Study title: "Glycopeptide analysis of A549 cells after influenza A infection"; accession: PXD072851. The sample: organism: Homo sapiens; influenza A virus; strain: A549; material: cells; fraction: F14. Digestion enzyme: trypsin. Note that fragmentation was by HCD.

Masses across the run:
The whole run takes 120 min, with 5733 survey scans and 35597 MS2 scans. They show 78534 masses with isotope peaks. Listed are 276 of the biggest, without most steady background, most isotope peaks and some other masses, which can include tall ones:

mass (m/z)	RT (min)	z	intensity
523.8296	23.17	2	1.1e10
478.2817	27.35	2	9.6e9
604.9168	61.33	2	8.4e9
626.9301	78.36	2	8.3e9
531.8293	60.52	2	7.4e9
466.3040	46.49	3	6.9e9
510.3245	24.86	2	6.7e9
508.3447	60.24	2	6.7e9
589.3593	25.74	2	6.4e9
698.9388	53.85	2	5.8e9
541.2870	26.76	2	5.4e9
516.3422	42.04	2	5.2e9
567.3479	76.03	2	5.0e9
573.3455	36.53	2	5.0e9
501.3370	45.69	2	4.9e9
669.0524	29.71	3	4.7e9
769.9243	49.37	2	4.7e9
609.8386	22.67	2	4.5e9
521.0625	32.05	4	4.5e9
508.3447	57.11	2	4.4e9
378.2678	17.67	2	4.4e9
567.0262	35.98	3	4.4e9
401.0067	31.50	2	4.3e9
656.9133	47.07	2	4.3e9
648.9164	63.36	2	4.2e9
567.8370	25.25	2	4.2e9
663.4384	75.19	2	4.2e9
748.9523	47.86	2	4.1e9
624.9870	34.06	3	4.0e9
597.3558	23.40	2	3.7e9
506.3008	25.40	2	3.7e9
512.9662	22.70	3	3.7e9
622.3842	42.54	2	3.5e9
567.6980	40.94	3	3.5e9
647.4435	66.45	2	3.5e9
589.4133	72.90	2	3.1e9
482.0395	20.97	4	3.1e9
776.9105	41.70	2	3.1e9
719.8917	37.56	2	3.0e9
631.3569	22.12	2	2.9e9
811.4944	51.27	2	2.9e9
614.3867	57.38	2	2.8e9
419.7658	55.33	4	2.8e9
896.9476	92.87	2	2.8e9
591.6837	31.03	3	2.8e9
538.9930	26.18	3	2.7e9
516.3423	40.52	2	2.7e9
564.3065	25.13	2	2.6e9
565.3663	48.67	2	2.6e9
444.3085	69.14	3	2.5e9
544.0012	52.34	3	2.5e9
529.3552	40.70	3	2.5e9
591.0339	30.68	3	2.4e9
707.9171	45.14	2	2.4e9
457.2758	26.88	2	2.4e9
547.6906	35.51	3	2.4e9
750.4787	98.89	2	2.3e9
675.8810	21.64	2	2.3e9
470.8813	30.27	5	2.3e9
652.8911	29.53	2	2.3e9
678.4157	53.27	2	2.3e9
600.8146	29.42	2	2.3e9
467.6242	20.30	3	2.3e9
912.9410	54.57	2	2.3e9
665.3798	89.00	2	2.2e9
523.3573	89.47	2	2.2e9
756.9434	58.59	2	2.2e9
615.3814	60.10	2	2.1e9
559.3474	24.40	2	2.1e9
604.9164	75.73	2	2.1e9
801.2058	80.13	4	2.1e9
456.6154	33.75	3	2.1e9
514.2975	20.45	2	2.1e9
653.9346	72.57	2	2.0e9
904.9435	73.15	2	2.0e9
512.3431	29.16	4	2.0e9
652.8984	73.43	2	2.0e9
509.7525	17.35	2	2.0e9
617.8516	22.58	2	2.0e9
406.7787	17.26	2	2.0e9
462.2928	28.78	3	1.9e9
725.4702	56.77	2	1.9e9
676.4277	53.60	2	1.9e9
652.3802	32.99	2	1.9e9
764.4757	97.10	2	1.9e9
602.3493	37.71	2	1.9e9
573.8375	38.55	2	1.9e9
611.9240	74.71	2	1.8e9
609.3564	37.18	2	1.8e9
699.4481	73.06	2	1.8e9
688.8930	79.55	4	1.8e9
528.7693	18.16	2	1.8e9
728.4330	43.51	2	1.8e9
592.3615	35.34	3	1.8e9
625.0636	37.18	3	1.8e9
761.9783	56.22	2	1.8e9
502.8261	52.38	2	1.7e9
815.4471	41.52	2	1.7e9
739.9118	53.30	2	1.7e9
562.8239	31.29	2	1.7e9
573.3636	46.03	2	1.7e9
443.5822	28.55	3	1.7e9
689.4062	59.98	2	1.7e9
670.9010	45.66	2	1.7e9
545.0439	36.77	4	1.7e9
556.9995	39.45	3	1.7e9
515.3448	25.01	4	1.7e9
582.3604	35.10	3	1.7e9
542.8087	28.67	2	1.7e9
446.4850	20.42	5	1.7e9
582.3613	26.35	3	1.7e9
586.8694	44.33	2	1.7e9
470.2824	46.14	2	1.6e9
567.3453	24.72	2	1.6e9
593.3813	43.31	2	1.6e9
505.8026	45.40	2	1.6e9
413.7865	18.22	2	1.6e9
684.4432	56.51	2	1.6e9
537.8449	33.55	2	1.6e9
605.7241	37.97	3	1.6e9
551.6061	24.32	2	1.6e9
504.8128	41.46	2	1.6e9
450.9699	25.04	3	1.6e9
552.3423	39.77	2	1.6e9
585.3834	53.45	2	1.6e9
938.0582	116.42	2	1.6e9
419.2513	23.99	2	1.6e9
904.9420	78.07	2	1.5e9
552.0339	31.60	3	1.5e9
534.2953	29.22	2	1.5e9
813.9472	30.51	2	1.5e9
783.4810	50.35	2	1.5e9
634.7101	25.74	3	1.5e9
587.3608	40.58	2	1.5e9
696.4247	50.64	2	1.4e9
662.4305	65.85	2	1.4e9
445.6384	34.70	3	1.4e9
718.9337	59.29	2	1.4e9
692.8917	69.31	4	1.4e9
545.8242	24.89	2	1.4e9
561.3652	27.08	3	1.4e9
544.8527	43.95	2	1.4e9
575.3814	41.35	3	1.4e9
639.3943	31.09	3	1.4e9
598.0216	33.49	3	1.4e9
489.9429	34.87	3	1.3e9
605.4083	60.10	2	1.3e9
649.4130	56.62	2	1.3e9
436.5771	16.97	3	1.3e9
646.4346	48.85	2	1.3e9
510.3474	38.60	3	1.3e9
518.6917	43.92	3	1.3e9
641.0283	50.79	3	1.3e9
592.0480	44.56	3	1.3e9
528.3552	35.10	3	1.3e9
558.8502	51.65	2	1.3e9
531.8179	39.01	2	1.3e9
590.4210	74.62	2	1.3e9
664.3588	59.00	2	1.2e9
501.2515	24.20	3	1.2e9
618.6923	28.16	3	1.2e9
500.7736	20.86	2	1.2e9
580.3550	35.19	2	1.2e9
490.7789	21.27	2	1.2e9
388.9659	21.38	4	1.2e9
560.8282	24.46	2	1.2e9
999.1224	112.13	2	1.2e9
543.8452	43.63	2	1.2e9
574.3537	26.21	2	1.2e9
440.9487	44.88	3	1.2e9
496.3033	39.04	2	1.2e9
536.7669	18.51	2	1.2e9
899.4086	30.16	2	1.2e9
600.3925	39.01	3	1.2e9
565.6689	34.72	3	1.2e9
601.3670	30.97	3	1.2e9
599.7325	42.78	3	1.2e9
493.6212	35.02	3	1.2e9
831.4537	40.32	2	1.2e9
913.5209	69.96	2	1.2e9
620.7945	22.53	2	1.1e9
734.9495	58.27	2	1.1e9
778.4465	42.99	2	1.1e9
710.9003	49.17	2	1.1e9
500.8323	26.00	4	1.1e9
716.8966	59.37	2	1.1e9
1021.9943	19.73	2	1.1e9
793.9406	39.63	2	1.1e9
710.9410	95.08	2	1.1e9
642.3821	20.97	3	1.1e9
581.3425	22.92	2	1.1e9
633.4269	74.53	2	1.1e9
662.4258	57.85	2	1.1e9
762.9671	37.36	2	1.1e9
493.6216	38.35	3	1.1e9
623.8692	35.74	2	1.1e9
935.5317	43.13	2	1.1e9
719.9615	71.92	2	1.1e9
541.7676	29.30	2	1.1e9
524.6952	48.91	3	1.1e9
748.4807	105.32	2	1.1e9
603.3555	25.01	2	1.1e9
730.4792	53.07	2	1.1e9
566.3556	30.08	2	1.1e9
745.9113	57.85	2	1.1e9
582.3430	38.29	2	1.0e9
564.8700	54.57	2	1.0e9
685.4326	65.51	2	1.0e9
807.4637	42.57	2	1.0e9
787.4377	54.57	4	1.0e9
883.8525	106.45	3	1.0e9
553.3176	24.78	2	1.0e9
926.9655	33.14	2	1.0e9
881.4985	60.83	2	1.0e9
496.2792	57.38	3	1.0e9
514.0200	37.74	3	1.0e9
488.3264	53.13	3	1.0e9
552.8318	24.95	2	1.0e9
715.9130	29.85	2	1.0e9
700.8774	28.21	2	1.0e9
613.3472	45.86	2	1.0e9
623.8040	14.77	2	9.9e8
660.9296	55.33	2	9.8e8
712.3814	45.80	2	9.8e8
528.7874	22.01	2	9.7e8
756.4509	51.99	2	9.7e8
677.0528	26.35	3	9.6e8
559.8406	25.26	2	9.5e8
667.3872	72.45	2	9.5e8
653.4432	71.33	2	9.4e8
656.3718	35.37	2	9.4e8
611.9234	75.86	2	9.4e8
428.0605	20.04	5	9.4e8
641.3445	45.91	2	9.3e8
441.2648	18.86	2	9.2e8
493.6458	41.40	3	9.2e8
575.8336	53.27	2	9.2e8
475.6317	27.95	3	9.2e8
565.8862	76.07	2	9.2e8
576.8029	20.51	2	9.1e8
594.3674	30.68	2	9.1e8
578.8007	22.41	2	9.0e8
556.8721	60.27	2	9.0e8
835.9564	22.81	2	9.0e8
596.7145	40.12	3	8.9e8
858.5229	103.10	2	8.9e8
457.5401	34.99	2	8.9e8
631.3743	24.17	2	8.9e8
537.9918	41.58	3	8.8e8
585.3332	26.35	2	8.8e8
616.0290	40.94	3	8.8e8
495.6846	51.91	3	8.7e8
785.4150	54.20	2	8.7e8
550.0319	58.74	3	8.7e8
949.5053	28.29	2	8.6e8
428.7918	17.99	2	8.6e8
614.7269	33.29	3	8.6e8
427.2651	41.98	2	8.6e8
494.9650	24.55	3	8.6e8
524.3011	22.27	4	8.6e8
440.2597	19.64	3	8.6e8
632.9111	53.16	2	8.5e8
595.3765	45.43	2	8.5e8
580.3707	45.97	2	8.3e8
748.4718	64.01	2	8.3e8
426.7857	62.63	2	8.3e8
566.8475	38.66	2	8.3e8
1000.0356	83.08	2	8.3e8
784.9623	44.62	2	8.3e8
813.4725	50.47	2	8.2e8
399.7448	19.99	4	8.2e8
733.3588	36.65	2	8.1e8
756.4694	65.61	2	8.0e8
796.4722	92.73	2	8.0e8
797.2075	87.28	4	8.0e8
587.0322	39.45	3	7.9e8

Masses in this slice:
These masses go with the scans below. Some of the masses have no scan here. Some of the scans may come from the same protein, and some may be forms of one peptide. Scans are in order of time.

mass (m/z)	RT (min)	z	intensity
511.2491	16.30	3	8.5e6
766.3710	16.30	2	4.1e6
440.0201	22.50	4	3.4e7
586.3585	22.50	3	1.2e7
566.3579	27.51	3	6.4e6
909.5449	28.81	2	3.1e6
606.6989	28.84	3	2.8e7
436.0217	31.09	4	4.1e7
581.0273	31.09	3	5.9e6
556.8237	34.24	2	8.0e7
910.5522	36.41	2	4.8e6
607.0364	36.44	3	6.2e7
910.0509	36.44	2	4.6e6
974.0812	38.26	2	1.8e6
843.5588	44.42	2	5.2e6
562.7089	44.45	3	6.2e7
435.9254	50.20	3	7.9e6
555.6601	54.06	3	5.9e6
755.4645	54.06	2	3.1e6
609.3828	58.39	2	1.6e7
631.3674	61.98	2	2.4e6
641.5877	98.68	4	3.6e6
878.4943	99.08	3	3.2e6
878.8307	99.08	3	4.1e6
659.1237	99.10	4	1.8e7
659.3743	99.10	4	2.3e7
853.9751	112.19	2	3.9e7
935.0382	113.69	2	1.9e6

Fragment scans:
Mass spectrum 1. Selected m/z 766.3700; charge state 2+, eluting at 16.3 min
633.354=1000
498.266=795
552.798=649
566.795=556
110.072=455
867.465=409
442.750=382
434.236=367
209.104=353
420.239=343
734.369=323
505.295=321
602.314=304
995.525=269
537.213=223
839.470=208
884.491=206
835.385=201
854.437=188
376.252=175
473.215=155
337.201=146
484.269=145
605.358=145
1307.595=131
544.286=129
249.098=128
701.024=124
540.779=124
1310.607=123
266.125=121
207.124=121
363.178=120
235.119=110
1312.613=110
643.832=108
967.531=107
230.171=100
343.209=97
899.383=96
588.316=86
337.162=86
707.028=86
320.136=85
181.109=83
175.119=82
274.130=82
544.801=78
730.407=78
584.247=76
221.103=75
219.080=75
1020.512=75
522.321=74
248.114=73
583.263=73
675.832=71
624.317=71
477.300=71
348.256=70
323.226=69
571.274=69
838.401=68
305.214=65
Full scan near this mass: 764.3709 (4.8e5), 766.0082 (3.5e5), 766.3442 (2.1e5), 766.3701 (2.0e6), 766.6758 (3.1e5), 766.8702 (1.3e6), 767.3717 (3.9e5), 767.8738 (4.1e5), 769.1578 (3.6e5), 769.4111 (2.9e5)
Putative IDs: {"[+304.2071]-AEQPHQHAM[+15.9949]Y": "99%"}
Source protein: Insulin-degrading enzyme (IDE, P14735)
Interpreted peaks: 110.07 = imm H, 181.11 = int. HA-CO, 207.12 = int. PH-CO, 209.10 = int. HA, 219.08 = int. AM[+15.9949], 235.12 = int. PH, 266.13 = int. HQ, 305.21 = intact tag, 337.16 = int. QHA, 348.26 = a1+, 363.18 = int. QPH, 376.25 = b1+, 434.24 = b5++, 473.22 = y4-CH4SO+, 477.30 = a2+, 498.27 = b6++, 505.30 = b2+, 537.21 = y4+, 566.80 = b7++, 571.27 = int. PHQHA, 602.31 = b8++, 605.36 = a3+, 633.35 = b3+, 675.83 = b9++, 730.41 = b4+, 734.37 = precursor-CH4SO++, 835.39 = y7-CH4SO+, 839.47 = a5+, 867.47 = b5+, 899.38 = y7+, 967.53 = a6+, 995.53 = b6+

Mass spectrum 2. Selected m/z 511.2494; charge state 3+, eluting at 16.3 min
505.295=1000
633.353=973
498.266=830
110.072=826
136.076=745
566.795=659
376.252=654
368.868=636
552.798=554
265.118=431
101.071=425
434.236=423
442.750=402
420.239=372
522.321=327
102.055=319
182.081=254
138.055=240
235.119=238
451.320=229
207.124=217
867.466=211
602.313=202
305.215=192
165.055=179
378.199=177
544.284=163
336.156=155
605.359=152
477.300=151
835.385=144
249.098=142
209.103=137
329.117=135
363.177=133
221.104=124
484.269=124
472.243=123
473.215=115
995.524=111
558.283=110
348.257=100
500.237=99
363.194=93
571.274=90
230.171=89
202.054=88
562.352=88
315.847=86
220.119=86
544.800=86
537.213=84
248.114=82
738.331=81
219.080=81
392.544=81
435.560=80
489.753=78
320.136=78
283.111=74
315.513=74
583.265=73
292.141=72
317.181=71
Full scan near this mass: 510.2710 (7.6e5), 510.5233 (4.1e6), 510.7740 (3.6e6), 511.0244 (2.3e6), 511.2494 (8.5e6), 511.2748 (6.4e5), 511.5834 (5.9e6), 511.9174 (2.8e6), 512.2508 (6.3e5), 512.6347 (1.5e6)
The same neutral mass as scan 1, at another charge and at about the same time. Shared peaks include scan 1's b3+, b5+, b5++, b6+, b6++, b7++, b8++ and y4+.
Putative IDs: {"[+304.2071]-AEQPHQHAM[+15.9949]Y": "99%"}
Source protein: Insulin-degrading enzyme (IDE, P14735)
Interpreted peaks: 101.07 = imm Q, 102.06 = imm E, 110.07 = imm H, 136.08 = imm Y, 182.08 = y1+, 207.12 = int. PH-CO, 209.10 = int. HA, 219.08 = int. AM[+15.9949], 235.12 = int. PH, 265.12 = y2-CH4SO+, 305.22 = intact tag, 329.12 = y2+, 336.16 = y3-CH4SO+, 348.26 = a1+, 363.18 = int. QPH, 376.25 = b1+, 434.24 = b5++, 473.22 = y4-CH4SO+, 477.30 = a2+, 489.75 = b6-NH3++, 498.27 = b6++, 500.24 = int. PHQH, 505.30 = b2+, 537.21 = y4+, 558.28 = b7-NH3++, 566.80 = b7++, 571.27 = int. PHQHA, 602.31 = b8++, 605.36 = a3+, 633.35 = b3+, 738.33 = y6-CH4SO+, 835.39 = y7-CH4SO+, 867.47 = b5+, 995.52 = b6+

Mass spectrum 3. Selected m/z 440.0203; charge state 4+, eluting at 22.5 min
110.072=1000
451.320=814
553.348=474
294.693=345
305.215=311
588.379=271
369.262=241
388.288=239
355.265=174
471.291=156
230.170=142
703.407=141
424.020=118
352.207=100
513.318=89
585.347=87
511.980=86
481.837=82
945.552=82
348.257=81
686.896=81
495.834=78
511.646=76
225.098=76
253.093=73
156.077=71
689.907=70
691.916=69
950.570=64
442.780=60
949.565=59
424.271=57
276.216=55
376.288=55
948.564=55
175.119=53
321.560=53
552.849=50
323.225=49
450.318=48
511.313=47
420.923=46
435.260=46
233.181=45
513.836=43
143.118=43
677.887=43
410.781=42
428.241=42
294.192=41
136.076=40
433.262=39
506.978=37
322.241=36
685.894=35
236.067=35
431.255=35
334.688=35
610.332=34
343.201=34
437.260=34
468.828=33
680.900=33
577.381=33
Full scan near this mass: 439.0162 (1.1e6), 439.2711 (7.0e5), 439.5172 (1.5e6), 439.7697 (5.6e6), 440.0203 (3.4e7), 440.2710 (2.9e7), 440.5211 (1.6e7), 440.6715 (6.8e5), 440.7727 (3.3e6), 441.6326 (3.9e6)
Putative IDs: {"[+304.2071]-K[+304.2071]M[+15.9949]GIDHK[+304.2071]": "99%"}
Source protein: RNA-splicing ligase RtcB homolog (RTCB, Q9Y3I0)
Interpreted peaks: 110.07 = imm H, 225.10 = int. DH-CO, 253.09 = int. DH, 294.69 = y2++, 305.22 = intact tag, 343.20 = y3-H2O++, 352.21 = y3++, 369.26 = b1++, 424.02 = precursor-CH4SO++++, 424.27 = precursor-CH4SO++++ isotope, 437.26 = y5++, 442.78 = b2++, 451.32 = y1+, 471.29 = b3++, 585.35 = b5++, 588.38 = y2+, 703.41 = y3+

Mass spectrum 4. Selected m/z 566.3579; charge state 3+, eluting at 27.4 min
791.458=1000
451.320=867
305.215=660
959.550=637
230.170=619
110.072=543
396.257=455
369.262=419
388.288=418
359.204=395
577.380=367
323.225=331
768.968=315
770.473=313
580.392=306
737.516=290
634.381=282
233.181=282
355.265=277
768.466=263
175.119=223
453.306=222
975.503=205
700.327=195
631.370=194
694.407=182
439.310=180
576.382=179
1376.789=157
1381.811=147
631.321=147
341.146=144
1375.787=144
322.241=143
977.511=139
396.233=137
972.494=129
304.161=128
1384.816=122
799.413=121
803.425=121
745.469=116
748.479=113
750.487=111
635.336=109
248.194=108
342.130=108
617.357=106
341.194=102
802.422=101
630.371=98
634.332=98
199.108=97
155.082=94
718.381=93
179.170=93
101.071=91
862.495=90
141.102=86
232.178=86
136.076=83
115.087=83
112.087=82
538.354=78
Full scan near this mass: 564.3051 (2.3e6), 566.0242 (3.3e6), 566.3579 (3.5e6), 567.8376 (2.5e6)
Putative IDs: {"[+304.2071]-K[+304.2071]PAPGADK[+304.2071] with an M+1 precursor": "98%"}
Source protein: Arf-GAP with SH3 domain, ANK repeat and PH domain-containing protein 2 (ASAP2, O43150)
Interpreted peaks: 305.22 = intact tag, 341.15 = int. PGAD, 369.26 = b1++, 396.23 = y5++, 451.32 = y1+, 453.31 = b3++, 694.41 = y4+, 737.52 = b1+, 791.46 = y5+, 862.50 = y6+, 959.55 = y7+

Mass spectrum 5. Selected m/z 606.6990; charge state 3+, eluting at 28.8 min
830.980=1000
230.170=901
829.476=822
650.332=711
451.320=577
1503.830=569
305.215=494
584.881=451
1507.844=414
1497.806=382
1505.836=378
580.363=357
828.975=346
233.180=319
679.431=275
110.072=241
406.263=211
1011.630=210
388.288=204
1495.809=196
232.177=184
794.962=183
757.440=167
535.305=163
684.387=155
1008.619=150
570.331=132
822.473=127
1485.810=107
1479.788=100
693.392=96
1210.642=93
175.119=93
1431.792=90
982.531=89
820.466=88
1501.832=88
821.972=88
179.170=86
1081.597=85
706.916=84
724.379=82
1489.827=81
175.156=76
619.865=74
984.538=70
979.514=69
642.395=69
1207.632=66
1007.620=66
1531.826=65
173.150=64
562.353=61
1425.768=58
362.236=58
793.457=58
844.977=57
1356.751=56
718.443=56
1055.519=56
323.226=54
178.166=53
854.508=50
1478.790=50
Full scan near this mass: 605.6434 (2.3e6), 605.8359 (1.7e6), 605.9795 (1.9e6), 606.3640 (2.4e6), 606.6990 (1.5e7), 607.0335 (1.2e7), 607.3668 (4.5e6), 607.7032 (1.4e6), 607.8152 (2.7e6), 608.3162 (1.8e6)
Putative IDs: {"[+304.2071]-TEDGK[+304.2071]VEK[+304.2071]": "99%"}
Source protein: Vacuolar protein sorting-associated protein 26A (VPS26A, O75436)
Interpreted peaks: 305.22 = intact tag, 406.26 = b1+, 451.32 = y1+, 535.31 = b2+, 562.35 = y2-H2O+, 570.33 = b5++, 580.36 = y2+, 584.88 = y5++, 619.87 = b6++, 642.40 = y6++, 650.33 = b3+, 679.43 = y3+, 684.39 = b7++, 706.92 = y7++, 718.44 = int. GK[+304.2071]VE

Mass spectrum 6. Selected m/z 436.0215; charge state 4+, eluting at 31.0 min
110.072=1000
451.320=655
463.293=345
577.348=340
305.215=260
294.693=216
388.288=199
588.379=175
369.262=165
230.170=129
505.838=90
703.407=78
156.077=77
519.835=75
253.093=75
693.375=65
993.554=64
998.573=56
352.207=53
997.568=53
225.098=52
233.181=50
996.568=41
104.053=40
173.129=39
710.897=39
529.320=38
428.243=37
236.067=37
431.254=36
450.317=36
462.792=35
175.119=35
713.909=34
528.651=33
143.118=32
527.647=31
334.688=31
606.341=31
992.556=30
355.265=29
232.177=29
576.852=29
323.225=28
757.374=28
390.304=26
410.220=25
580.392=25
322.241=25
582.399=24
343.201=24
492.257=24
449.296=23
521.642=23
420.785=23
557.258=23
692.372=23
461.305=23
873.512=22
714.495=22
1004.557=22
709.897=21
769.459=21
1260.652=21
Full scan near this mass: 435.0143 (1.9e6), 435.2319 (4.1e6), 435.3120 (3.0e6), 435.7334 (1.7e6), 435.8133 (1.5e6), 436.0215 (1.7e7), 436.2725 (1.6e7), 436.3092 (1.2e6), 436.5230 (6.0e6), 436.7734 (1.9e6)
Relative to scan 3, the neutral mass is about 16.00 Da lighter. Recurring here: that scan's b1++, y1+, y2+, y2++, y3+ and y3++. Shifted by that mass, divided by the ion's charge: that scan's b3++ to 463.29, b5++ to 577.35.
Putative IDs: {"[+304.2071]-K[+304.2071]MGIDHK[+304.2071]": "99%"}
Source protein: RNA-splicing ligase RtcB homolog (RTCB, Q9Y3I0)
Interpreted peaks: 104.05 = imm M, 110.07 = imm H, 225.10 = int. DH-CO, 253.09 = int. DH, 294.69 = y2++, 305.22 = intact tag, 343.20 = y3-H2O++, 352.21 = y3++, 369.26 = b1++, 451.32 = y1+, 463.29 = b3++, 519.84 = b4++, 577.35 = b5++, 588.38 = y2+, 703.41 = y3+, 873.51 = y5+, 1004.56 = y6+

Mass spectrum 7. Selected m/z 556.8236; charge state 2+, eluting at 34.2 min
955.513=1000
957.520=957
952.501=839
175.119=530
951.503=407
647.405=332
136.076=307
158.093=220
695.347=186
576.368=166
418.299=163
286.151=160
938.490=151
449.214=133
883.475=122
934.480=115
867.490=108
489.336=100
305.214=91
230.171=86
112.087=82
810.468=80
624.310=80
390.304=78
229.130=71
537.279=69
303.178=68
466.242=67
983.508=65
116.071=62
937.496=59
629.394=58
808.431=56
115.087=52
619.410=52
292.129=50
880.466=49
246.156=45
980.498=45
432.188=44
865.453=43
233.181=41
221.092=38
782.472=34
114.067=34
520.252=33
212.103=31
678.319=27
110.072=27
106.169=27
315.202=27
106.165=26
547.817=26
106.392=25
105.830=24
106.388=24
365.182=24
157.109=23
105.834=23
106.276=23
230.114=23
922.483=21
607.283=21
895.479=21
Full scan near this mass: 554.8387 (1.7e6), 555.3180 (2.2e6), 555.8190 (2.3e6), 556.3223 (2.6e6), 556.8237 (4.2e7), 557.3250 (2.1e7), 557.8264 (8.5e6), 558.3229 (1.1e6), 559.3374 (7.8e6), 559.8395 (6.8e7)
Putative IDs: {"[+304.2071]-LASAYGAR": "99%"}
Source protein: Galectin-3-binding protein (LGALS3BP, Q08380)
Interpreted peaks: 112.09 = imm R-NH3, 136.08 = imm Y, 157.11 = y1-H2O+, 158.09 = y1-NH3+, 175.12 = y1+, 212.10 = int. ASA-H2O, 229.13 = y2-NH3+, 230.11 = int. ASA, 246.16 = y2+, 286.15 = y3-NH3+, 292.13 = int. AYG, 303.18 = y3+, 305.21 = intact tag, 390.30 = a1+, 418.30 = b1+, 449.21 = y4-NH3+, 466.24 = y4+, 489.34 = b2+, 520.25 = y5-NH3+, 537.28 = y5+, 547.82 = precursor-H2O++, 576.37 = b3+, 607.28 = y6-NH3+, 619.41 = a4+, 624.31 = y6+, 629.39 = b4-H2O+, 647.41 = b4+, 678.32 = y7-NH3+, 695.35 = y7+, 782.47 = a5+, 810.47 = b5+, 867.49 = b6+

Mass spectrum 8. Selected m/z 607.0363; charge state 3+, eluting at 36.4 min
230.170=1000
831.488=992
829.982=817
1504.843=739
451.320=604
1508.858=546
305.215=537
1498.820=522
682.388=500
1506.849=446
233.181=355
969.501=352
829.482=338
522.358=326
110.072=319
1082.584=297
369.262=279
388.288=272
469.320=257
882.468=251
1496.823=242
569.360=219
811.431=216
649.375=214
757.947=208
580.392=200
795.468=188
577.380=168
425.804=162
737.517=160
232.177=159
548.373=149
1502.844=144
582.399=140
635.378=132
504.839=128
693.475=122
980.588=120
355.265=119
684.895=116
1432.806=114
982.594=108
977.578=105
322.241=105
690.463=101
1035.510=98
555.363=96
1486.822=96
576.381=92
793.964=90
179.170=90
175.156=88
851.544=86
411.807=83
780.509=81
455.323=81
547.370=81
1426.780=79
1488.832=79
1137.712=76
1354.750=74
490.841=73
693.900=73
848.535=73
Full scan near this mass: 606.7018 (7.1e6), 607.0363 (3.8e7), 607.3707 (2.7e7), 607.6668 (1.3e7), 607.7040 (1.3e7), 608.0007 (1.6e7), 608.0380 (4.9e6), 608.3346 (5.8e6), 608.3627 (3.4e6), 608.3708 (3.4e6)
Putative IDs: {"[+304.2071]-K[+304.2071]LSAEC[+57.0215]AK[+304.2071]": "99%"}
Source protein: Insulin-degrading enzyme (IDE, P14735)
Interpreted peaks: 305.22 = intact tag, 369.26 = b1++, 425.80 = b2++, 451.32 = y1+, 469.32 = b3++, 504.84 = b4++, 522.36 = y2+, 569.36 = b5++, 649.38 = b6++, 682.39 = y3+, 684.90 = b7++, 737.52 = b1+, 811.43 = y4+, 882.47 = y5+, 969.50 = y6+, 1082.58 = y7+, 1137.71 = b5+

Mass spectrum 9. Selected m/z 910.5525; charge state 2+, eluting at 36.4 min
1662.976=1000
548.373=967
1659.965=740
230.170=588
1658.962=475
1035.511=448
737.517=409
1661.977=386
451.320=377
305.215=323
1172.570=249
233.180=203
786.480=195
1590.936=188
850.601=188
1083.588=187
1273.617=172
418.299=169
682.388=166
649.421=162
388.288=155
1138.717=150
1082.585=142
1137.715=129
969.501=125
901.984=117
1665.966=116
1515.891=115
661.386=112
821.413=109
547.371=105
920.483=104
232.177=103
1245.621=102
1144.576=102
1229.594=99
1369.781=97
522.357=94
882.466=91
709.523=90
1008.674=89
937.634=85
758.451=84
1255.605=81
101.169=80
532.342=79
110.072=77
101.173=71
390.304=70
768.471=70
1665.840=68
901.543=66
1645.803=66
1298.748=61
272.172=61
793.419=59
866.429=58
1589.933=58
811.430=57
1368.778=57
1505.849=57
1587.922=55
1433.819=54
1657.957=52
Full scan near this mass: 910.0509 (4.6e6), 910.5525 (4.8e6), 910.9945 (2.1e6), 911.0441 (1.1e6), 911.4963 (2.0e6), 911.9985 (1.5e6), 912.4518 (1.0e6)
Putative IDs: {"[+304.2071]-K[+304.2071]LSAEC[+57.0215]AK[+304.2071] with an M+1 precursor": "99%"}
Source protein: Insulin-degrading enzyme (IDE, P14735)
Interpreted peaks: 305.22 = intact tag, 451.32 = y1+, 522.36 = y2+, 682.39 = y3+, 709.52 = a1+, 737.52 = b1+, 793.42 = y4-H2O+, 811.43 = y4+, 850.60 = b2+, 882.47 = y5+, 901.54 = precursor-NH3++, 937.63 = b3+, 969.50 = y6+, 1008.67 = b4+, 1082.59 = y7+, 1083.59 = y7+ isotope, 1137.72 = b5+, 1138.72 = b5+ isotope, 1368.78 = b7+, 1369.78 = b7+ isotope

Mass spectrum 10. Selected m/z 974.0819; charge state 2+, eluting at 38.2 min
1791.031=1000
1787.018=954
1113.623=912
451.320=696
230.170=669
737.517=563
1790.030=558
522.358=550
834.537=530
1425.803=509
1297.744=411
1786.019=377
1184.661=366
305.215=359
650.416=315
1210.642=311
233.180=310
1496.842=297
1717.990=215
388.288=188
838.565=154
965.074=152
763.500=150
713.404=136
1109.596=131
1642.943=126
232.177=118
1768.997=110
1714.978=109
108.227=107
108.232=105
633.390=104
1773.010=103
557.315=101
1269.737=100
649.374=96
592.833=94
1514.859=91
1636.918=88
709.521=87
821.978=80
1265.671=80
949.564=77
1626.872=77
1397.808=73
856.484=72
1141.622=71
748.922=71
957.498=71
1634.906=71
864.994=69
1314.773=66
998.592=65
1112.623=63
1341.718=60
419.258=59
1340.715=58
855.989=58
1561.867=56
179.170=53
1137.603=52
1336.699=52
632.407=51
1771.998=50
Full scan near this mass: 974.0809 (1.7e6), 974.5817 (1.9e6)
Putative IDs: {"[+304.2071]-K[+304.2071]TC[+57.0215]DALQAK[+304.2071]": "99%"}
Source protein: NAD(P) transhydrogenase, mitochondrial (NNT, Q13423)
Interpreted peaks: 305.22 = intact tag, 451.32 = y1+, 522.36 = y2+, 557.32 = b4++, 592.83 = b5++, 632.41 = y3-H2O+, 633.39 = y3-NH3+, 649.37 = b6++, 650.42 = y3+, 709.52 = a1+, 713.40 = b7++, 737.52 = b1+, 748.92 = b8++, 763.50 = y4+, 834.54 = y5+, 838.57 = b2+, 949.56 = y6+, 965.07 = precursor-H2O++, 998.59 = b3+, 1109.60 = y7+, 1113.62 = b4+, 1184.66 = b5+, 1210.64 = y8+, 1297.74 = b6+, 1397.81 = a7+, 1425.80 = b7+, 1496.84 = b8+

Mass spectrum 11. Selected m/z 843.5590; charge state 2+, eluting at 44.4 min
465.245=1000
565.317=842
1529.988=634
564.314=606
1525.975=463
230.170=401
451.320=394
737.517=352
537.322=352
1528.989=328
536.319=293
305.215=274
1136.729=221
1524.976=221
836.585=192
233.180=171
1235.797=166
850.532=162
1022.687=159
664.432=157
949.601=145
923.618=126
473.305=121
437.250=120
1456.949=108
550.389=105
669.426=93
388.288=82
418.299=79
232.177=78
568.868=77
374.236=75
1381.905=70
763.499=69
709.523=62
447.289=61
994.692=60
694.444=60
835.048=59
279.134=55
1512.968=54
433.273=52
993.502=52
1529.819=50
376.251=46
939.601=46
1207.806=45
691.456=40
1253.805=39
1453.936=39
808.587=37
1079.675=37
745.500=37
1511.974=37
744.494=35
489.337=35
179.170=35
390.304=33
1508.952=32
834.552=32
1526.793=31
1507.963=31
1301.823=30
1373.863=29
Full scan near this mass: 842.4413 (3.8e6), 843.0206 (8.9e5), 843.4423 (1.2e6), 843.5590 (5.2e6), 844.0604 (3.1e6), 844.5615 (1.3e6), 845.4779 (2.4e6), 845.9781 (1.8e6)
Putative IDs: {"[+304.2071]-K[+304.2071]VSVNVK[+304.2071]": "99%"}
Source protein: Caveolae-associated protein 1 (CAVIN1, Q6NZI2)
Interpreted peaks: 305.22 = intact tag, 451.32 = y1+, 550.39 = y2+, 568.87 = b5++, 664.43 = y3+, 709.52 = a1+, 737.52 = b1+, 763.50 = y4+, 808.59 = a2+, 834.55 = precursor-H2O++, 835.05 = precursor-NH3++, 836.59 = b2+, 850.53 = y5+, 923.62 = b3+, 949.60 = y6+, 994.69 = a4+, 1022.69 = b4+, 1136.73 = b5+, 1207.81 = a6+, 1235.80 = b6+

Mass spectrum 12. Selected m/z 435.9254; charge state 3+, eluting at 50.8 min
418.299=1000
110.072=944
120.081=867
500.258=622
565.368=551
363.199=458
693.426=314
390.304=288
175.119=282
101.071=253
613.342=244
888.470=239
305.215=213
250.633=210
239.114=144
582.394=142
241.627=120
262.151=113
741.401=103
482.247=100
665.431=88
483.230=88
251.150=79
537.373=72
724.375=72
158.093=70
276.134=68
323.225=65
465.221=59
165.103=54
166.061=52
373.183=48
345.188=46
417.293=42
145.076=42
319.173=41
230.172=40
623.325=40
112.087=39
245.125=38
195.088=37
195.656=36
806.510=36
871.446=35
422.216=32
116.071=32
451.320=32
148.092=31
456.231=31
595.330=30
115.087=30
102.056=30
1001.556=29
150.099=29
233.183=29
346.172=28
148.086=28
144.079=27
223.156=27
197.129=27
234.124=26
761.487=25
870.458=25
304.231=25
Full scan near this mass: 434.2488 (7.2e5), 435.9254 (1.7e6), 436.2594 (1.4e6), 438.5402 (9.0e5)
Putative IDs: {"[+304.2071]-IFQIHTSR": "99%"}
Source protein: 26S proteasome regulatory subunit 4 (PSMC1, P62191)
Interpreted peaks: 101.07 = imm Q, 110.07 = imm H, 112.09 = imm R-NH3, 120.08 = imm F, 158.09 = y1-NH3+, 175.12 = y1+, 223.16 = int. IH-CO, 239.11 = int. HT, 241.63 = y4-H2O++, 245.13 = y2-NH3+, 250.63 = y4++, 251.15 = int. IH, 262.15 = y2+, 276.13 = int. FQ, 305.22 = intact tag, 345.19 = y3-H2O+, 346.17 = y3-NH3+, 363.20 = y3+, 390.30 = a1+, 418.30 = b1+, 482.25 = y4-H2O+, 483.23 = y4-NH3+, 500.26 = y4+, 537.37 = a2+, 565.37 = b2+, 595.33 = y5-H2O+, 613.34 = y5+, 665.43 = a3+, 693.43 = b3+, 724.38 = y6-NH3+, 741.40 = y6+, 806.51 = b4+, 870.46 = y7-H2O+, 871.45 = y7-NH3+, 888.47 = y7+

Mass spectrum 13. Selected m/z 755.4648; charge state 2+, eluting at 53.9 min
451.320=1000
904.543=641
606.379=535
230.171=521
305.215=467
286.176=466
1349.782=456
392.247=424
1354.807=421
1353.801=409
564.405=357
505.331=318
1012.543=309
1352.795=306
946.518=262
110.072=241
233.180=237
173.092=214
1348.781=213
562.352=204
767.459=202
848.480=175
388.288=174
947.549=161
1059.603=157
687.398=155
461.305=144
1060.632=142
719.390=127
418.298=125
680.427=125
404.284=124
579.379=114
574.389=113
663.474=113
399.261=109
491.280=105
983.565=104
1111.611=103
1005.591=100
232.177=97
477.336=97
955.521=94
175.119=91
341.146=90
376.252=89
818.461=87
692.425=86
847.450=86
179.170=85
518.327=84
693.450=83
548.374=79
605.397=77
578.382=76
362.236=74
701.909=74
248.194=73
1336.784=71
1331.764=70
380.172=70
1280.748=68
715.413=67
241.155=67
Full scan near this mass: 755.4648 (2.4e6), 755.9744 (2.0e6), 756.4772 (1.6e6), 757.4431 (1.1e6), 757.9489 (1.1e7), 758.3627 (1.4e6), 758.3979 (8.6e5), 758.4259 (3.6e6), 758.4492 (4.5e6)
Putative IDs: {"[+304.2071]-EGQVEVLK[+304.2071]": "90%"}
Source protein: Caveolae-associated protein 1 (CAVIN1, Q6NZI2)
Interpreted peaks: 305.22 = intact tag, 451.32 = y1+, 491.28 = b2+, 564.41 = y2+, 663.47 = y3+, 847.45 = b5+, 946.52 = b6+, 1059.60 = b7+

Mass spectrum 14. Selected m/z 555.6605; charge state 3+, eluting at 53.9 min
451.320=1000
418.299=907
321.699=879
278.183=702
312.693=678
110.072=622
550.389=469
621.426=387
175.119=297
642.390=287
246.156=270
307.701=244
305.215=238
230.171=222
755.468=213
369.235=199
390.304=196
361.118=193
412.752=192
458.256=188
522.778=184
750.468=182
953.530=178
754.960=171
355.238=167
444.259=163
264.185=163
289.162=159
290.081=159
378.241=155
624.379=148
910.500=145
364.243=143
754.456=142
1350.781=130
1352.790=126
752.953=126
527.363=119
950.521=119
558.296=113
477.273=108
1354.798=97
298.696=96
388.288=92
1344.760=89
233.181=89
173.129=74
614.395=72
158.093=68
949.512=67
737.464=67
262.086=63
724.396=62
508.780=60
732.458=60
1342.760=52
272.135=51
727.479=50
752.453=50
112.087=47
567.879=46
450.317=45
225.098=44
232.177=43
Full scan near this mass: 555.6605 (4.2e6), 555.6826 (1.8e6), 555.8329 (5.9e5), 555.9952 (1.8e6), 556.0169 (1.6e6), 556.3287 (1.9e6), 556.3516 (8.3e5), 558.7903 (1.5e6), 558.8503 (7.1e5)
Putative IDs: {"[+304.2071]-LHSLC[+57.0215]EAVK[+304.2071]": "99%"}
Source protein: Arf-GAP with SH3 domain, ANK repeat and PH domain-containing protein 2 (ASAP2, O43150)
Interpreted peaks: 110.07 = imm H, 225.10 = int. HS, 262.09 = int. C[+57.0215]E-CO, 278.18 = b2++, 290.08 = int. C[+57.0215]E, 305.22 = intact tag, 312.69 = b3-H2O++, 321.70 = b3++, 361.12 = int. C[+57.0215]EA, 369.24 = b4-H2O++, 378.24 = b4++, 390.30 = a1+, 418.30 = b1+, 451.32 = y1+, 458.26 = b5++, 522.78 = b6++, 527.36 = a2+, 550.39 = y2+, 558.30 = b7++, 614.40 = a3+, 621.43 = y3+, 624.38 = b3-H2O+, 642.39 = b3+, 727.48 = a4+, 732.46 = y4-H2O+, 737.46 = b4-H2O+, 750.47 = y4+, 755.47 = b4+, 910.50 = y5+

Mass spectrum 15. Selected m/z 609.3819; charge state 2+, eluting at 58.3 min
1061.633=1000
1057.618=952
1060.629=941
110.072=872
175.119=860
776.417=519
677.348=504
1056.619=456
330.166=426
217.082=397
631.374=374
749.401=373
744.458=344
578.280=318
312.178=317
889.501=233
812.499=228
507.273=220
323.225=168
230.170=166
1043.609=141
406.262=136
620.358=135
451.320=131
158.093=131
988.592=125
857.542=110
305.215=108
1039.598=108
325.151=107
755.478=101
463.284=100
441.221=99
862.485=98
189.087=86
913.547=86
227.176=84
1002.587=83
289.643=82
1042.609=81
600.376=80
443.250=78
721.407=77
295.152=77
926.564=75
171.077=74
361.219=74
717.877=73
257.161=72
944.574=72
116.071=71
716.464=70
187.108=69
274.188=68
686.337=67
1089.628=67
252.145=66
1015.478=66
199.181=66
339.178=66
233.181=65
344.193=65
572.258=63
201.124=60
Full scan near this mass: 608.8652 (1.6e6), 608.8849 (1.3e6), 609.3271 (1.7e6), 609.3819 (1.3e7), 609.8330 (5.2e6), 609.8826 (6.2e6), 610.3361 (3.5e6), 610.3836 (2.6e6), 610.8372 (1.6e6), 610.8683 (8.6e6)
Putative IDs: {"[+304.2071]-TGPALLSVR": "99%"}
Source protein: Glycine cleavage system H protein, mitochondrial (GCSH, P23434)
Interpreted peaks: 158.09 = y1-NH3+, 175.12 = y1+, 257.16 = y2-NH3+, 274.19 = y2+, 305.22 = intact tag, 344.19 = y3-NH3+, 361.22 = y3+, 406.26 = b1+, 463.28 = b2+, 600.38 = precursor-H2O++, 631.37 = b4+, 716.46 = a5+, 744.46 = b5+, 755.48 = y7+, 812.50 = y8+, 857.54 = b6+, 926.56 = b7-H2O+, 944.57 = b7+

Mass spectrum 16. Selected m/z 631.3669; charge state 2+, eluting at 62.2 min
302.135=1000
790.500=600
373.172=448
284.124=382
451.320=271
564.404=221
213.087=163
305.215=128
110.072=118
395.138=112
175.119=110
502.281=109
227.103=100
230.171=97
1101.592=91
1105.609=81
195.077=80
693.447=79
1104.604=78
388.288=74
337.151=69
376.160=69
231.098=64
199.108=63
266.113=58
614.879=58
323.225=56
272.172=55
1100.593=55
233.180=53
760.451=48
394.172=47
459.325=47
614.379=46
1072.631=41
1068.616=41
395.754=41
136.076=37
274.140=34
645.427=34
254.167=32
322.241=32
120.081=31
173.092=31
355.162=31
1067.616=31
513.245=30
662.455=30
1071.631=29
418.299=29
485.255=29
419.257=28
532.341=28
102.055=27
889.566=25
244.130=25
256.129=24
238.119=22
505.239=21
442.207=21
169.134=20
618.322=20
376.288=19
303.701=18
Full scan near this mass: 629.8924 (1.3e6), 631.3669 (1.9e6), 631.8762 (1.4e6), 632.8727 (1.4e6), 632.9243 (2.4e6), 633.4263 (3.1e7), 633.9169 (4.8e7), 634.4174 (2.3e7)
Putative IDs: {"[+42.0106]-STAAVPELK[+304.2071]": "85%"}
Source protein: Tudor-interacting repair regulator protein (NUDT16L1, Q9BRJ7)
Interpreted peaks: 102.06 = a1+, 173.09 = int. TA, 199.11 = int. PE-CO, 213.09 = b2-H2O+, 227.10 = int. PE, 231.10 = b2+, 244.13 = int. TAA, 274.14 = a3+, 284.12 = b3-H2O+, 302.14 = b3+, 305.22 = intact tag, 355.16 = b4-H2O+, 373.17 = b4+, 395.75 = y4++, 451.32 = y1+, 564.40 = y2+, 693.45 = y3+, 790.50 = y4+, 889.57 = y5+

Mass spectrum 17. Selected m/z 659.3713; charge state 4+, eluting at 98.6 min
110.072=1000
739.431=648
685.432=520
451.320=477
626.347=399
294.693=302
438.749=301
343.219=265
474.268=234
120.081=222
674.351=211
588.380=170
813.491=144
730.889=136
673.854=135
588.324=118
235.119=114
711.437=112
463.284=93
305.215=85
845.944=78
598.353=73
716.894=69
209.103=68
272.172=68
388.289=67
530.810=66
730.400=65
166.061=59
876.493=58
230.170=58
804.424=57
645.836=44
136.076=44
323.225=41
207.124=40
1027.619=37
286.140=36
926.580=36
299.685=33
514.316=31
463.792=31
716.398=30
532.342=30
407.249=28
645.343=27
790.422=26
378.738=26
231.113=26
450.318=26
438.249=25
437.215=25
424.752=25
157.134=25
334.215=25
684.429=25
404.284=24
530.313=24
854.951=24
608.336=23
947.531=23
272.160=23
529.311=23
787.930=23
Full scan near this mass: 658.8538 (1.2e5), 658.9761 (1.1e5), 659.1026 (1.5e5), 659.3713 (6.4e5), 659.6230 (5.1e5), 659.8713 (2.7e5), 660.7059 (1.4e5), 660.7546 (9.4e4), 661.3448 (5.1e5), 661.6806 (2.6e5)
Putative IDs: {"[+304.2071]-GTYIHALDN[+0.9840]GLFTLGAPHK[+304.2071]": "95%"}
Source protein: Protein FRG1 (FRG1, Q14331)
Interpreted peaks: 110.07 = imm H, 120.08 = imm F, 136.08 = imm Y, 207.12 = int. PH-CO, 209.10 = int. HA, 235.12 = int. PH, 272.16 = int. TLG, 286.14 = int. N[+0.9840]GL, 294.69 = y2++, 305.22 = intact tag, 343.22 = y3++, 378.74 = y4++, 407.25 = y5++, 437.22 = int. HALD, 438.75 = b5++, 451.32 = y1+, 463.28 = b2+, 463.79 = y6++, 474.27 = b6++, 514.32 = y7++, 530.81 = b7++, 588.32 = b8++, 588.38 = y2+, 598.35 = a3+, 608.34 = b3-H2O+, 626.35 = b3+, 645.84 = b9++, 674.35 = b10++, 685.43 = y3+, 711.44 = a4+, 730.89 = b11++, 739.43 = b4+, 787.93 = y12++, 804.42 = b12++, 813.49 = y5+, 845.94 = b13-H2O++, 854.95 = b13++, 876.49 = b5+, 926.58 = y6+, 947.53 = b6+, 1027.62 = y7+

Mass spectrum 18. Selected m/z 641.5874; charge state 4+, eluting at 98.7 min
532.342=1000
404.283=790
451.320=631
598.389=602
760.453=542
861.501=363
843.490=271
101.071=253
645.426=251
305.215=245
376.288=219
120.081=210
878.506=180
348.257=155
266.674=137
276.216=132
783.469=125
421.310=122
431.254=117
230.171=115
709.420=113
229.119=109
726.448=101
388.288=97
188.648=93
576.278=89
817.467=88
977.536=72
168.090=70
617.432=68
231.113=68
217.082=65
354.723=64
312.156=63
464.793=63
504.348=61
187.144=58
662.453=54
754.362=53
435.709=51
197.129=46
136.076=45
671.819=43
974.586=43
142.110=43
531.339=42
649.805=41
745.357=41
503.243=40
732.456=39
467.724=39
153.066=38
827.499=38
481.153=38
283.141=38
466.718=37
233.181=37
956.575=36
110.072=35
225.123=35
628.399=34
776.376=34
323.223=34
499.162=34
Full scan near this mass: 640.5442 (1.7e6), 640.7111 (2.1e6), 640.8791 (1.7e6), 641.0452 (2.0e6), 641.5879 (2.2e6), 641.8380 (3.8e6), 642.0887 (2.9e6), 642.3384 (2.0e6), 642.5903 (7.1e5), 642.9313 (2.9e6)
Putative IDs: not identified

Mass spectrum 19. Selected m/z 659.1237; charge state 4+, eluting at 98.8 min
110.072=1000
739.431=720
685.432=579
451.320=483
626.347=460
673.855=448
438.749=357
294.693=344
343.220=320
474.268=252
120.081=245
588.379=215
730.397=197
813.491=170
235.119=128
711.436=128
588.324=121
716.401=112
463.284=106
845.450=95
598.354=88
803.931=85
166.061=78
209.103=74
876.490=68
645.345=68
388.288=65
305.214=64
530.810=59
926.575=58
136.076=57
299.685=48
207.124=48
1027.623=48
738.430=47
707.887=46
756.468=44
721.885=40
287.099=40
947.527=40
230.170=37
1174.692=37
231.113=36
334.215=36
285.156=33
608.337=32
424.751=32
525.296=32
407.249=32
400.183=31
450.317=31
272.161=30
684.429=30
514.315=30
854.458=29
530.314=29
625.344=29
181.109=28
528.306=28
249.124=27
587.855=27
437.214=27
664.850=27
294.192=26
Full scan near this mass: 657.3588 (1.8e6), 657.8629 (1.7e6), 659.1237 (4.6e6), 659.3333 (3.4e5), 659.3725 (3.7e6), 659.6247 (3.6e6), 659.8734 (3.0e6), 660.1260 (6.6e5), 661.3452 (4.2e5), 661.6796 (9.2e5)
Relative to scan 17, this peptide measures about 0.99 Da lighter. The peaks in common include scan 17's y2++, y3+, y3++, y5+, y5++, y6+, y7+ and y7++. Moved by the same mass, divided by the ion's charge: scan 17's b9++ to 645.35, b10++ to 673.86, b11++ to 730.40, b12++ to 803.93, b13++ to 854.46.
Putative IDs: {"[+304.2071]-GTYIHALDNGLFTLGAPHK[+304.2071]": "99%"}
Source protein: Protein FRG1 (FRG1, Q14331)
Interpreted peaks: 110.07 = imm H, 120.08 = imm F, 136.08 = imm Y, 181.11 = int. HA-CO, 207.12 = int. PH-CO, 209.10 = int. HA, 231.11 = int. FT-H2O, 235.12 = int. PH, 249.12 = int. FT, 272.16 = int. TLG, 285.16 = int. NGL, 287.10 = int. DNG, 294.69 = y2++, 305.21 = intact tag, 343.22 = y3++, 400.18 = int. LDNG, 407.25 = y5++, 437.21 = int. HALD, 438.75 = b5++, 451.32 = y1+, 463.28 = b2+, 474.27 = b6++, 514.32 = y7++, 525.30 = y12+++, 530.81 = b7++, 588.32 = b8++, 588.38 = y2+, 598.35 = a3+, 608.34 = b3-H2O+, 626.35 = b3+, 645.35 = b9++, 664.85 = b10-H2O++, 673.86 = b10++, 685.43 = y3+, 711.44 = a4+, 721.89 = b11-NH3++, 730.40 = b11++, 739.43 = b4+, 756.47 = y4+, 803.93 = b12++, 813.49 = y5+, 845.45 = b13-H2O++, 854.46 = b13++, 876.49 = b5+, 926.58 = y6+, 947.53 = b6+, 1027.62 = y7+, 1174.69 = y8+

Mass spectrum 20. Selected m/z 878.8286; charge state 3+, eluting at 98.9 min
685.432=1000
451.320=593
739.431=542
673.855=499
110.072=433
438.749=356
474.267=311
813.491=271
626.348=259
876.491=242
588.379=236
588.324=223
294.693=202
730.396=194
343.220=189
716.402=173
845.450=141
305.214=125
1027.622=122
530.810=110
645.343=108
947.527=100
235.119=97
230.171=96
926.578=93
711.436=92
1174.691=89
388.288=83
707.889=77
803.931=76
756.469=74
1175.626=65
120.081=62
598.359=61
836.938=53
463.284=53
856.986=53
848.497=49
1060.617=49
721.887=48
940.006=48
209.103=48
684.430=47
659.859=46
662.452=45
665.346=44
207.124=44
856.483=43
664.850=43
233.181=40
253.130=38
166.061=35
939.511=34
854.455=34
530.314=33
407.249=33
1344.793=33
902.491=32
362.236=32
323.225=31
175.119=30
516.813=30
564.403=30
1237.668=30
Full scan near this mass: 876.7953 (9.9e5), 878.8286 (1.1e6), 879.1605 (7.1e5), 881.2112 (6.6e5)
Putative IDs: {"[+304.2071]-GTYIHALDNGLFTLGAPHK[+304.2071] with an M+1 precursor": "99%"}
Source protein: Protein FRG1 (FRG1, Q14331)
Interpreted peaks: 110.07 = imm H, 120.08 = imm F, 207.12 = int. PH-CO, 209.10 = int. HA, 235.12 = int. PH, 294.69 = y2++, 305.21 = intact tag, 343.22 = y3++, 362.24 = b1+, 407.25 = y5++, 438.75 = b5++, 451.32 = y1+, 463.28 = b2+, 474.27 = b6++, 530.81 = b7++, 588.32 = b8++, 588.38 = y2+, 626.35 = b3+, 645.34 = b9++, 664.85 = b10-H2O++, 665.35 = b10-NH3++, 673.86 = b10++, 685.43 = y3+, 711.44 = a4+, 721.89 = b11-NH3++, 730.40 = b11++, 739.43 = b4+, 756.47 = y4+, 803.93 = b12++, 813.49 = y5+, 845.45 = b13-H2O++, 848.50 = a5+, 854.46 = b13++, 876.49 = b5+, 902.49 = b14-NH3++, 926.58 = y6+, 939.51 = b15++, 940.01 = b15++ isotope, 947.53 = b6+, 1027.62 = y7+, 1060.62 = b7+, 1174.69 = y8+, 1344.79 = y10+

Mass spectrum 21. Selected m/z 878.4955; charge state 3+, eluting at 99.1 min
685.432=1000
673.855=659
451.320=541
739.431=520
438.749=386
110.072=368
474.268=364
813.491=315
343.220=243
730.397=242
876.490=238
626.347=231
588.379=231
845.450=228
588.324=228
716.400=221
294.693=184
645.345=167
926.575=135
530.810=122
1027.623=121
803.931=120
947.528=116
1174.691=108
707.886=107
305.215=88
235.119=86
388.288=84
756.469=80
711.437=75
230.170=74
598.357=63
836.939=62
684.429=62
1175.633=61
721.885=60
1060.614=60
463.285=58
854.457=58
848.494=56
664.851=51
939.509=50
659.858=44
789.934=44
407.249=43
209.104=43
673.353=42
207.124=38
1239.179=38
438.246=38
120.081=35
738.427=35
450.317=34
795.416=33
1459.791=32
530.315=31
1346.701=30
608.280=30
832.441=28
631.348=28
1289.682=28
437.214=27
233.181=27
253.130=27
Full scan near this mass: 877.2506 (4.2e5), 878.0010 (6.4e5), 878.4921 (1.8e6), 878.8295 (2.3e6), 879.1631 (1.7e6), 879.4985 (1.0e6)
Same neutral mass as scan 19, in a different charge state and at about the same time. Recurring here: that scan's y3+, y3++, y4+, y5+, y5++, y6+, y7+ and y8+.
Putative IDs: {"[+304.2071]-GTYIHALDNGLFTLGAPHK[+304.2071]": "99%"}
Source protein: Protein FRG1 (FRG1, Q14331)
Interpreted peaks: 110.07 = imm H, 120.08 = imm F, 207.12 = int. PH-CO, 209.10 = int. HA, 235.12 = int. PH, 294.69 = y2++, 305.22 = intact tag, 343.22 = y3++, 407.25 = y5++, 437.21 = int. HALD, 438.75 = b5++, 451.32 = y1+, 463.29 = b2+, 474.27 = b6++, 530.81 = b7++, 588.32 = b8++, 588.38 = y2+, 598.36 = a3+, 626.35 = b3+, 645.35 = b9++, 664.85 = b10-H2O++, 673.86 = b10++, 685.43 = y3+, 711.44 = a4+, 721.89 = b11-NH3++, 730.40 = b11++, 739.43 = b4+, 756.47 = y4+, 795.42 = b12-NH3++, 803.93 = b12++, 813.49 = y5+, 845.45 = b13-H2O++, 848.49 = a5+, 854.46 = b13++, 876.49 = b5+, 926.58 = y6+, 939.51 = b15++, 947.53 = b6+, 1027.62 = y7+, 1060.61 = b7+, 1174.69 = y8+, 1175.63 = b8+, 1289.68 = b9+, 1346.70 = b10+, 1459.79 = b11+

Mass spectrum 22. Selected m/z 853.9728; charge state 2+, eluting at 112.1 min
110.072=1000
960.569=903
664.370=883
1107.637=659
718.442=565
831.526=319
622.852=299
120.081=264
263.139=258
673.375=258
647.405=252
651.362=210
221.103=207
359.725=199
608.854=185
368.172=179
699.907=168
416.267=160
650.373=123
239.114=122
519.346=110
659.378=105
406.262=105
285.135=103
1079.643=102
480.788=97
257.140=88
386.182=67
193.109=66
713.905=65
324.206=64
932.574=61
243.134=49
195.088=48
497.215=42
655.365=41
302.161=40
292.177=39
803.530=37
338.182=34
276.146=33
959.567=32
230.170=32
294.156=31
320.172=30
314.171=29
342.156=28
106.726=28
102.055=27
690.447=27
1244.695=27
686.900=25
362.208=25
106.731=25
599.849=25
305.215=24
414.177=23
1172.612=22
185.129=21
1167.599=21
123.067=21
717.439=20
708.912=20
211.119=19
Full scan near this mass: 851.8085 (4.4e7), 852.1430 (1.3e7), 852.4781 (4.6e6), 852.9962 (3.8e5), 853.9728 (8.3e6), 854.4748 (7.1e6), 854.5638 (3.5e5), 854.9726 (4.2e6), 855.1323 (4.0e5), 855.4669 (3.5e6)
Putative IDs: {"[+304.2071]-TLQALEFHTVPF": "99%"}
Source protein: Galectin-3-binding protein (LGALS3BP, Q08380)
Interpreted peaks: 102.06 = imm E, 110.07 = imm H, 120.08 = imm F, 185.13 = int. AL, 211.12 = int. HT-CO, 221.10 = int. HT-H2O, 239.11 = int. HT, 243.13 = int. LE, 257.14 = int. FH-CO, 263.14 = y2+, 285.14 = int. FH, 305.22 = intact tag, 314.17 = int. ALE, 320.17 = int. HTV-H2O, 338.18 = int. HTV, 362.21 = y3+, 368.17 = int. FHT-H2O, 386.18 = int. FHT, 406.26 = b1+, 414.18 = int. EFH, 519.35 = b2+, 622.85 = b8++, 647.41 = b3+, 664.37 = b9-H2O++, 673.38 = b9++, 690.45 = a4+, 713.91 = b10-H2O++, 718.44 = b4+, 803.53 = a5+, 831.53 = b5+, 932.57 = a6+, 960.57 = b6+, 1079.64 = a7+, 1107.64 = b7+, 1244.70 = b8+

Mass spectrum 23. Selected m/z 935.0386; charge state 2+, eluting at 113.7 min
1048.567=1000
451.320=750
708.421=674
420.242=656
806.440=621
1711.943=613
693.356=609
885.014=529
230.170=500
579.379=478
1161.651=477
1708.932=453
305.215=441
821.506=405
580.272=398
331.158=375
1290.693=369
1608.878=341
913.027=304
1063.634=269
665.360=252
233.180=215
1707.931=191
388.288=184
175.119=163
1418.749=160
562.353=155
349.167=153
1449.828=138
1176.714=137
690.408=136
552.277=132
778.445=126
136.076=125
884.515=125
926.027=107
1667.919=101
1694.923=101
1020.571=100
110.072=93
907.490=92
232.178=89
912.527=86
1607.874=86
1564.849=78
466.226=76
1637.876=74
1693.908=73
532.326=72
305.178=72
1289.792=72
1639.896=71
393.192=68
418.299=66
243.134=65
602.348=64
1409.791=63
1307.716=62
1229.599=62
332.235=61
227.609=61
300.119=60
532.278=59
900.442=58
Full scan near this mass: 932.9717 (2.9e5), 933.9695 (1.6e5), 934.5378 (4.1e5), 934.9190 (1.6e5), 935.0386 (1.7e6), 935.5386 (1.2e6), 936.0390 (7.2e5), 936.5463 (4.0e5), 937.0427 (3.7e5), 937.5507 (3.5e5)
Putative IDs: {"[+304.2071]-DC[+57.0215]LLELIEQK[+304.2071]": "99%"}
Source protein: Queuosine 5'-phosphate N-glycosylase/hydrolase (QNG1, Q5T6V5)
Interpreted peaks: 243.13 = int. LE, 305.22 = intact tag, 420.24 = b1+, 451.32 = y1+, 552.28 = a2+, 562.35 = y2-NH3+, 579.38 = y2+, 580.27 = b2+, 665.36 = a3+, 690.41 = y3-H2O+, 693.36 = b3+, 708.42 = y3+, 778.45 = a4+, 806.44 = b4+, 821.51 = y4+, 926.03 = precursor-H2O++, 1020.57 = a6+, 1048.57 = b6+, 1063.63 = y6+, 1161.65 = b7+, 1176.71 = y7+, 1289.79 = y8+, 1290.69 = b8+, 1418.75 = b9+, 1449.83 = y9+

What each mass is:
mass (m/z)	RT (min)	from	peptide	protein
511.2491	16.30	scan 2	[+304.2071]-AEQPHQHAM[+15.9949]Y	IDE
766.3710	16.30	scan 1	[+304.2071]-AEQPHQHAM[+15.9949]Y	IDE
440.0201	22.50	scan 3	[+304.2071]-K[+304.2071]M[+15.9949]GIDHK[+304.2071]	RTCB
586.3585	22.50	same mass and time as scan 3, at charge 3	[+304.2071]-K[+304.2071]M[+15.9949]GIDHK[+304.2071]	RTCB
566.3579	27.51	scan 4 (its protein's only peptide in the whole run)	[+304.2071]-K[+304.2071]PAPGADK[+304.2071] with an M+1 precursor	ASAP2 (rests on one peptide)
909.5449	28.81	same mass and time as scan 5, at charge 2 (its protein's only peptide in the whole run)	[+304.2071]-TEDGK[+304.2071]VEK[+304.2071]	VPS26A (rests on one peptide)
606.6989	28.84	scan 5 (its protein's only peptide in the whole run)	[+304.2071]-TEDGK[+304.2071]VEK[+304.2071]	VPS26A (rests on one peptide)
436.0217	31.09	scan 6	[+304.2071]-K[+304.2071]MGIDHK[+304.2071]	RTCB
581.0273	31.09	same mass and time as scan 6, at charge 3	[+304.2071]-K[+304.2071]MGIDHK[+304.2071]	RTCB
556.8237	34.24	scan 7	[+304.2071]-LASAYGAR	LGALS3BP
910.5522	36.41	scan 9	[+304.2071]-K[+304.2071]LSAEC[+57.0215]AK[+304.2071] with an M+1 precursor	IDE
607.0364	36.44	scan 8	[+304.2071]-K[+304.2071]LSAEC[+57.0215]AK[+304.2071]	IDE
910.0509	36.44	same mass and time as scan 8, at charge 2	[+304.2071]-K[+304.2071]LSAEC[+57.0215]AK[+304.2071]	IDE
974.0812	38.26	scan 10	[+304.2071]-K[+304.2071]TC[+57.0215]DALQAK[+304.2071]	NNT
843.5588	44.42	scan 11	[+304.2071]-K[+304.2071]VSVNVK[+304.2071]	CAVIN1
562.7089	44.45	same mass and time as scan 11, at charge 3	[+304.2071]-K[+304.2071]VSVNVK[+304.2071]	CAVIN1
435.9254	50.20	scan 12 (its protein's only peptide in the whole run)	[+304.2071]-IFQIHTSR	PSMC1 (rests on one peptide)
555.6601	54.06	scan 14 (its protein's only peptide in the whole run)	[+304.2071]-LHSLC[+57.0215]EAVK[+304.2071]	ASAP2 (rests on one peptide)
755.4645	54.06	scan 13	[+304.2071]-EGQVEVLK[+304.2071]	CAVIN1
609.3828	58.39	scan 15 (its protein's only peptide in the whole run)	[+304.2071]-TGPALLSVR	GCSH (rests on one peptide)
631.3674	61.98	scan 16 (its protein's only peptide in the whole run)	[+42.0106]-STAAVPELK[+304.2071]	NUDT16L1 (rests on one peptide)
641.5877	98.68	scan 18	unknown	-
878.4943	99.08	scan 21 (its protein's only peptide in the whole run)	[+304.2071]-GTYIHALDNGLFTLGAPHK[+304.2071]	FRG1 (rests on one peptide)
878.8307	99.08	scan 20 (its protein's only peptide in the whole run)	[+304.2071]-GTYIHALDNGLFTLGAPHK[+304.2071] with an M+1 precursor	FRG1 (rests on one peptide)
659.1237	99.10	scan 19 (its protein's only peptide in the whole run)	[+304.2071]-GTYIHALDNGLFTLGAPHK[+304.2071]	FRG1 (rests on one peptide)
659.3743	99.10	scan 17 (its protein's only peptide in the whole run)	[+304.2071]-GTYIHALDN[+0.9840]GLFTLGAPHK[+304.2071]	FRG1 (rests on one peptide)
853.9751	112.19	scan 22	[+304.2071]-TLQALEFHTVPF	LGALS3BP
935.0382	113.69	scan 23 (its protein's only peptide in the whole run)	[+304.2071]-DC[+57.0215]LLELIEQK[+304.2071]	QNG1 (rests on one peptide)

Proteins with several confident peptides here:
- Scans 1, 2, 8 and 9: 2 peptides of Insulin-degrading enzyme (IDE, P14735). These scans cover residues 675-684 and 899-906 of its 1019 residues.
- Scans 4 and 14: 2 peptides of Arf-GAP with SH3 domain, ANK repeat and PH domain-containing protein 2 (ASAP2, O43150). These scans cover residues 547-555 and 891-898 of its 1006 residues.
- Scans 7 and 22: 2 peptides of Galectin-3-binding protein (LGALS3BP, Q08380). These scans cover residues 230-237 and 377-388 of its 585 residues.
- Scans 11 and 13: 2 peptides of Caveolae-associated protein 1 (CAVIN1, Q6NZI2). These scans cover residues 116-122 and 330-337 of its 390 residues.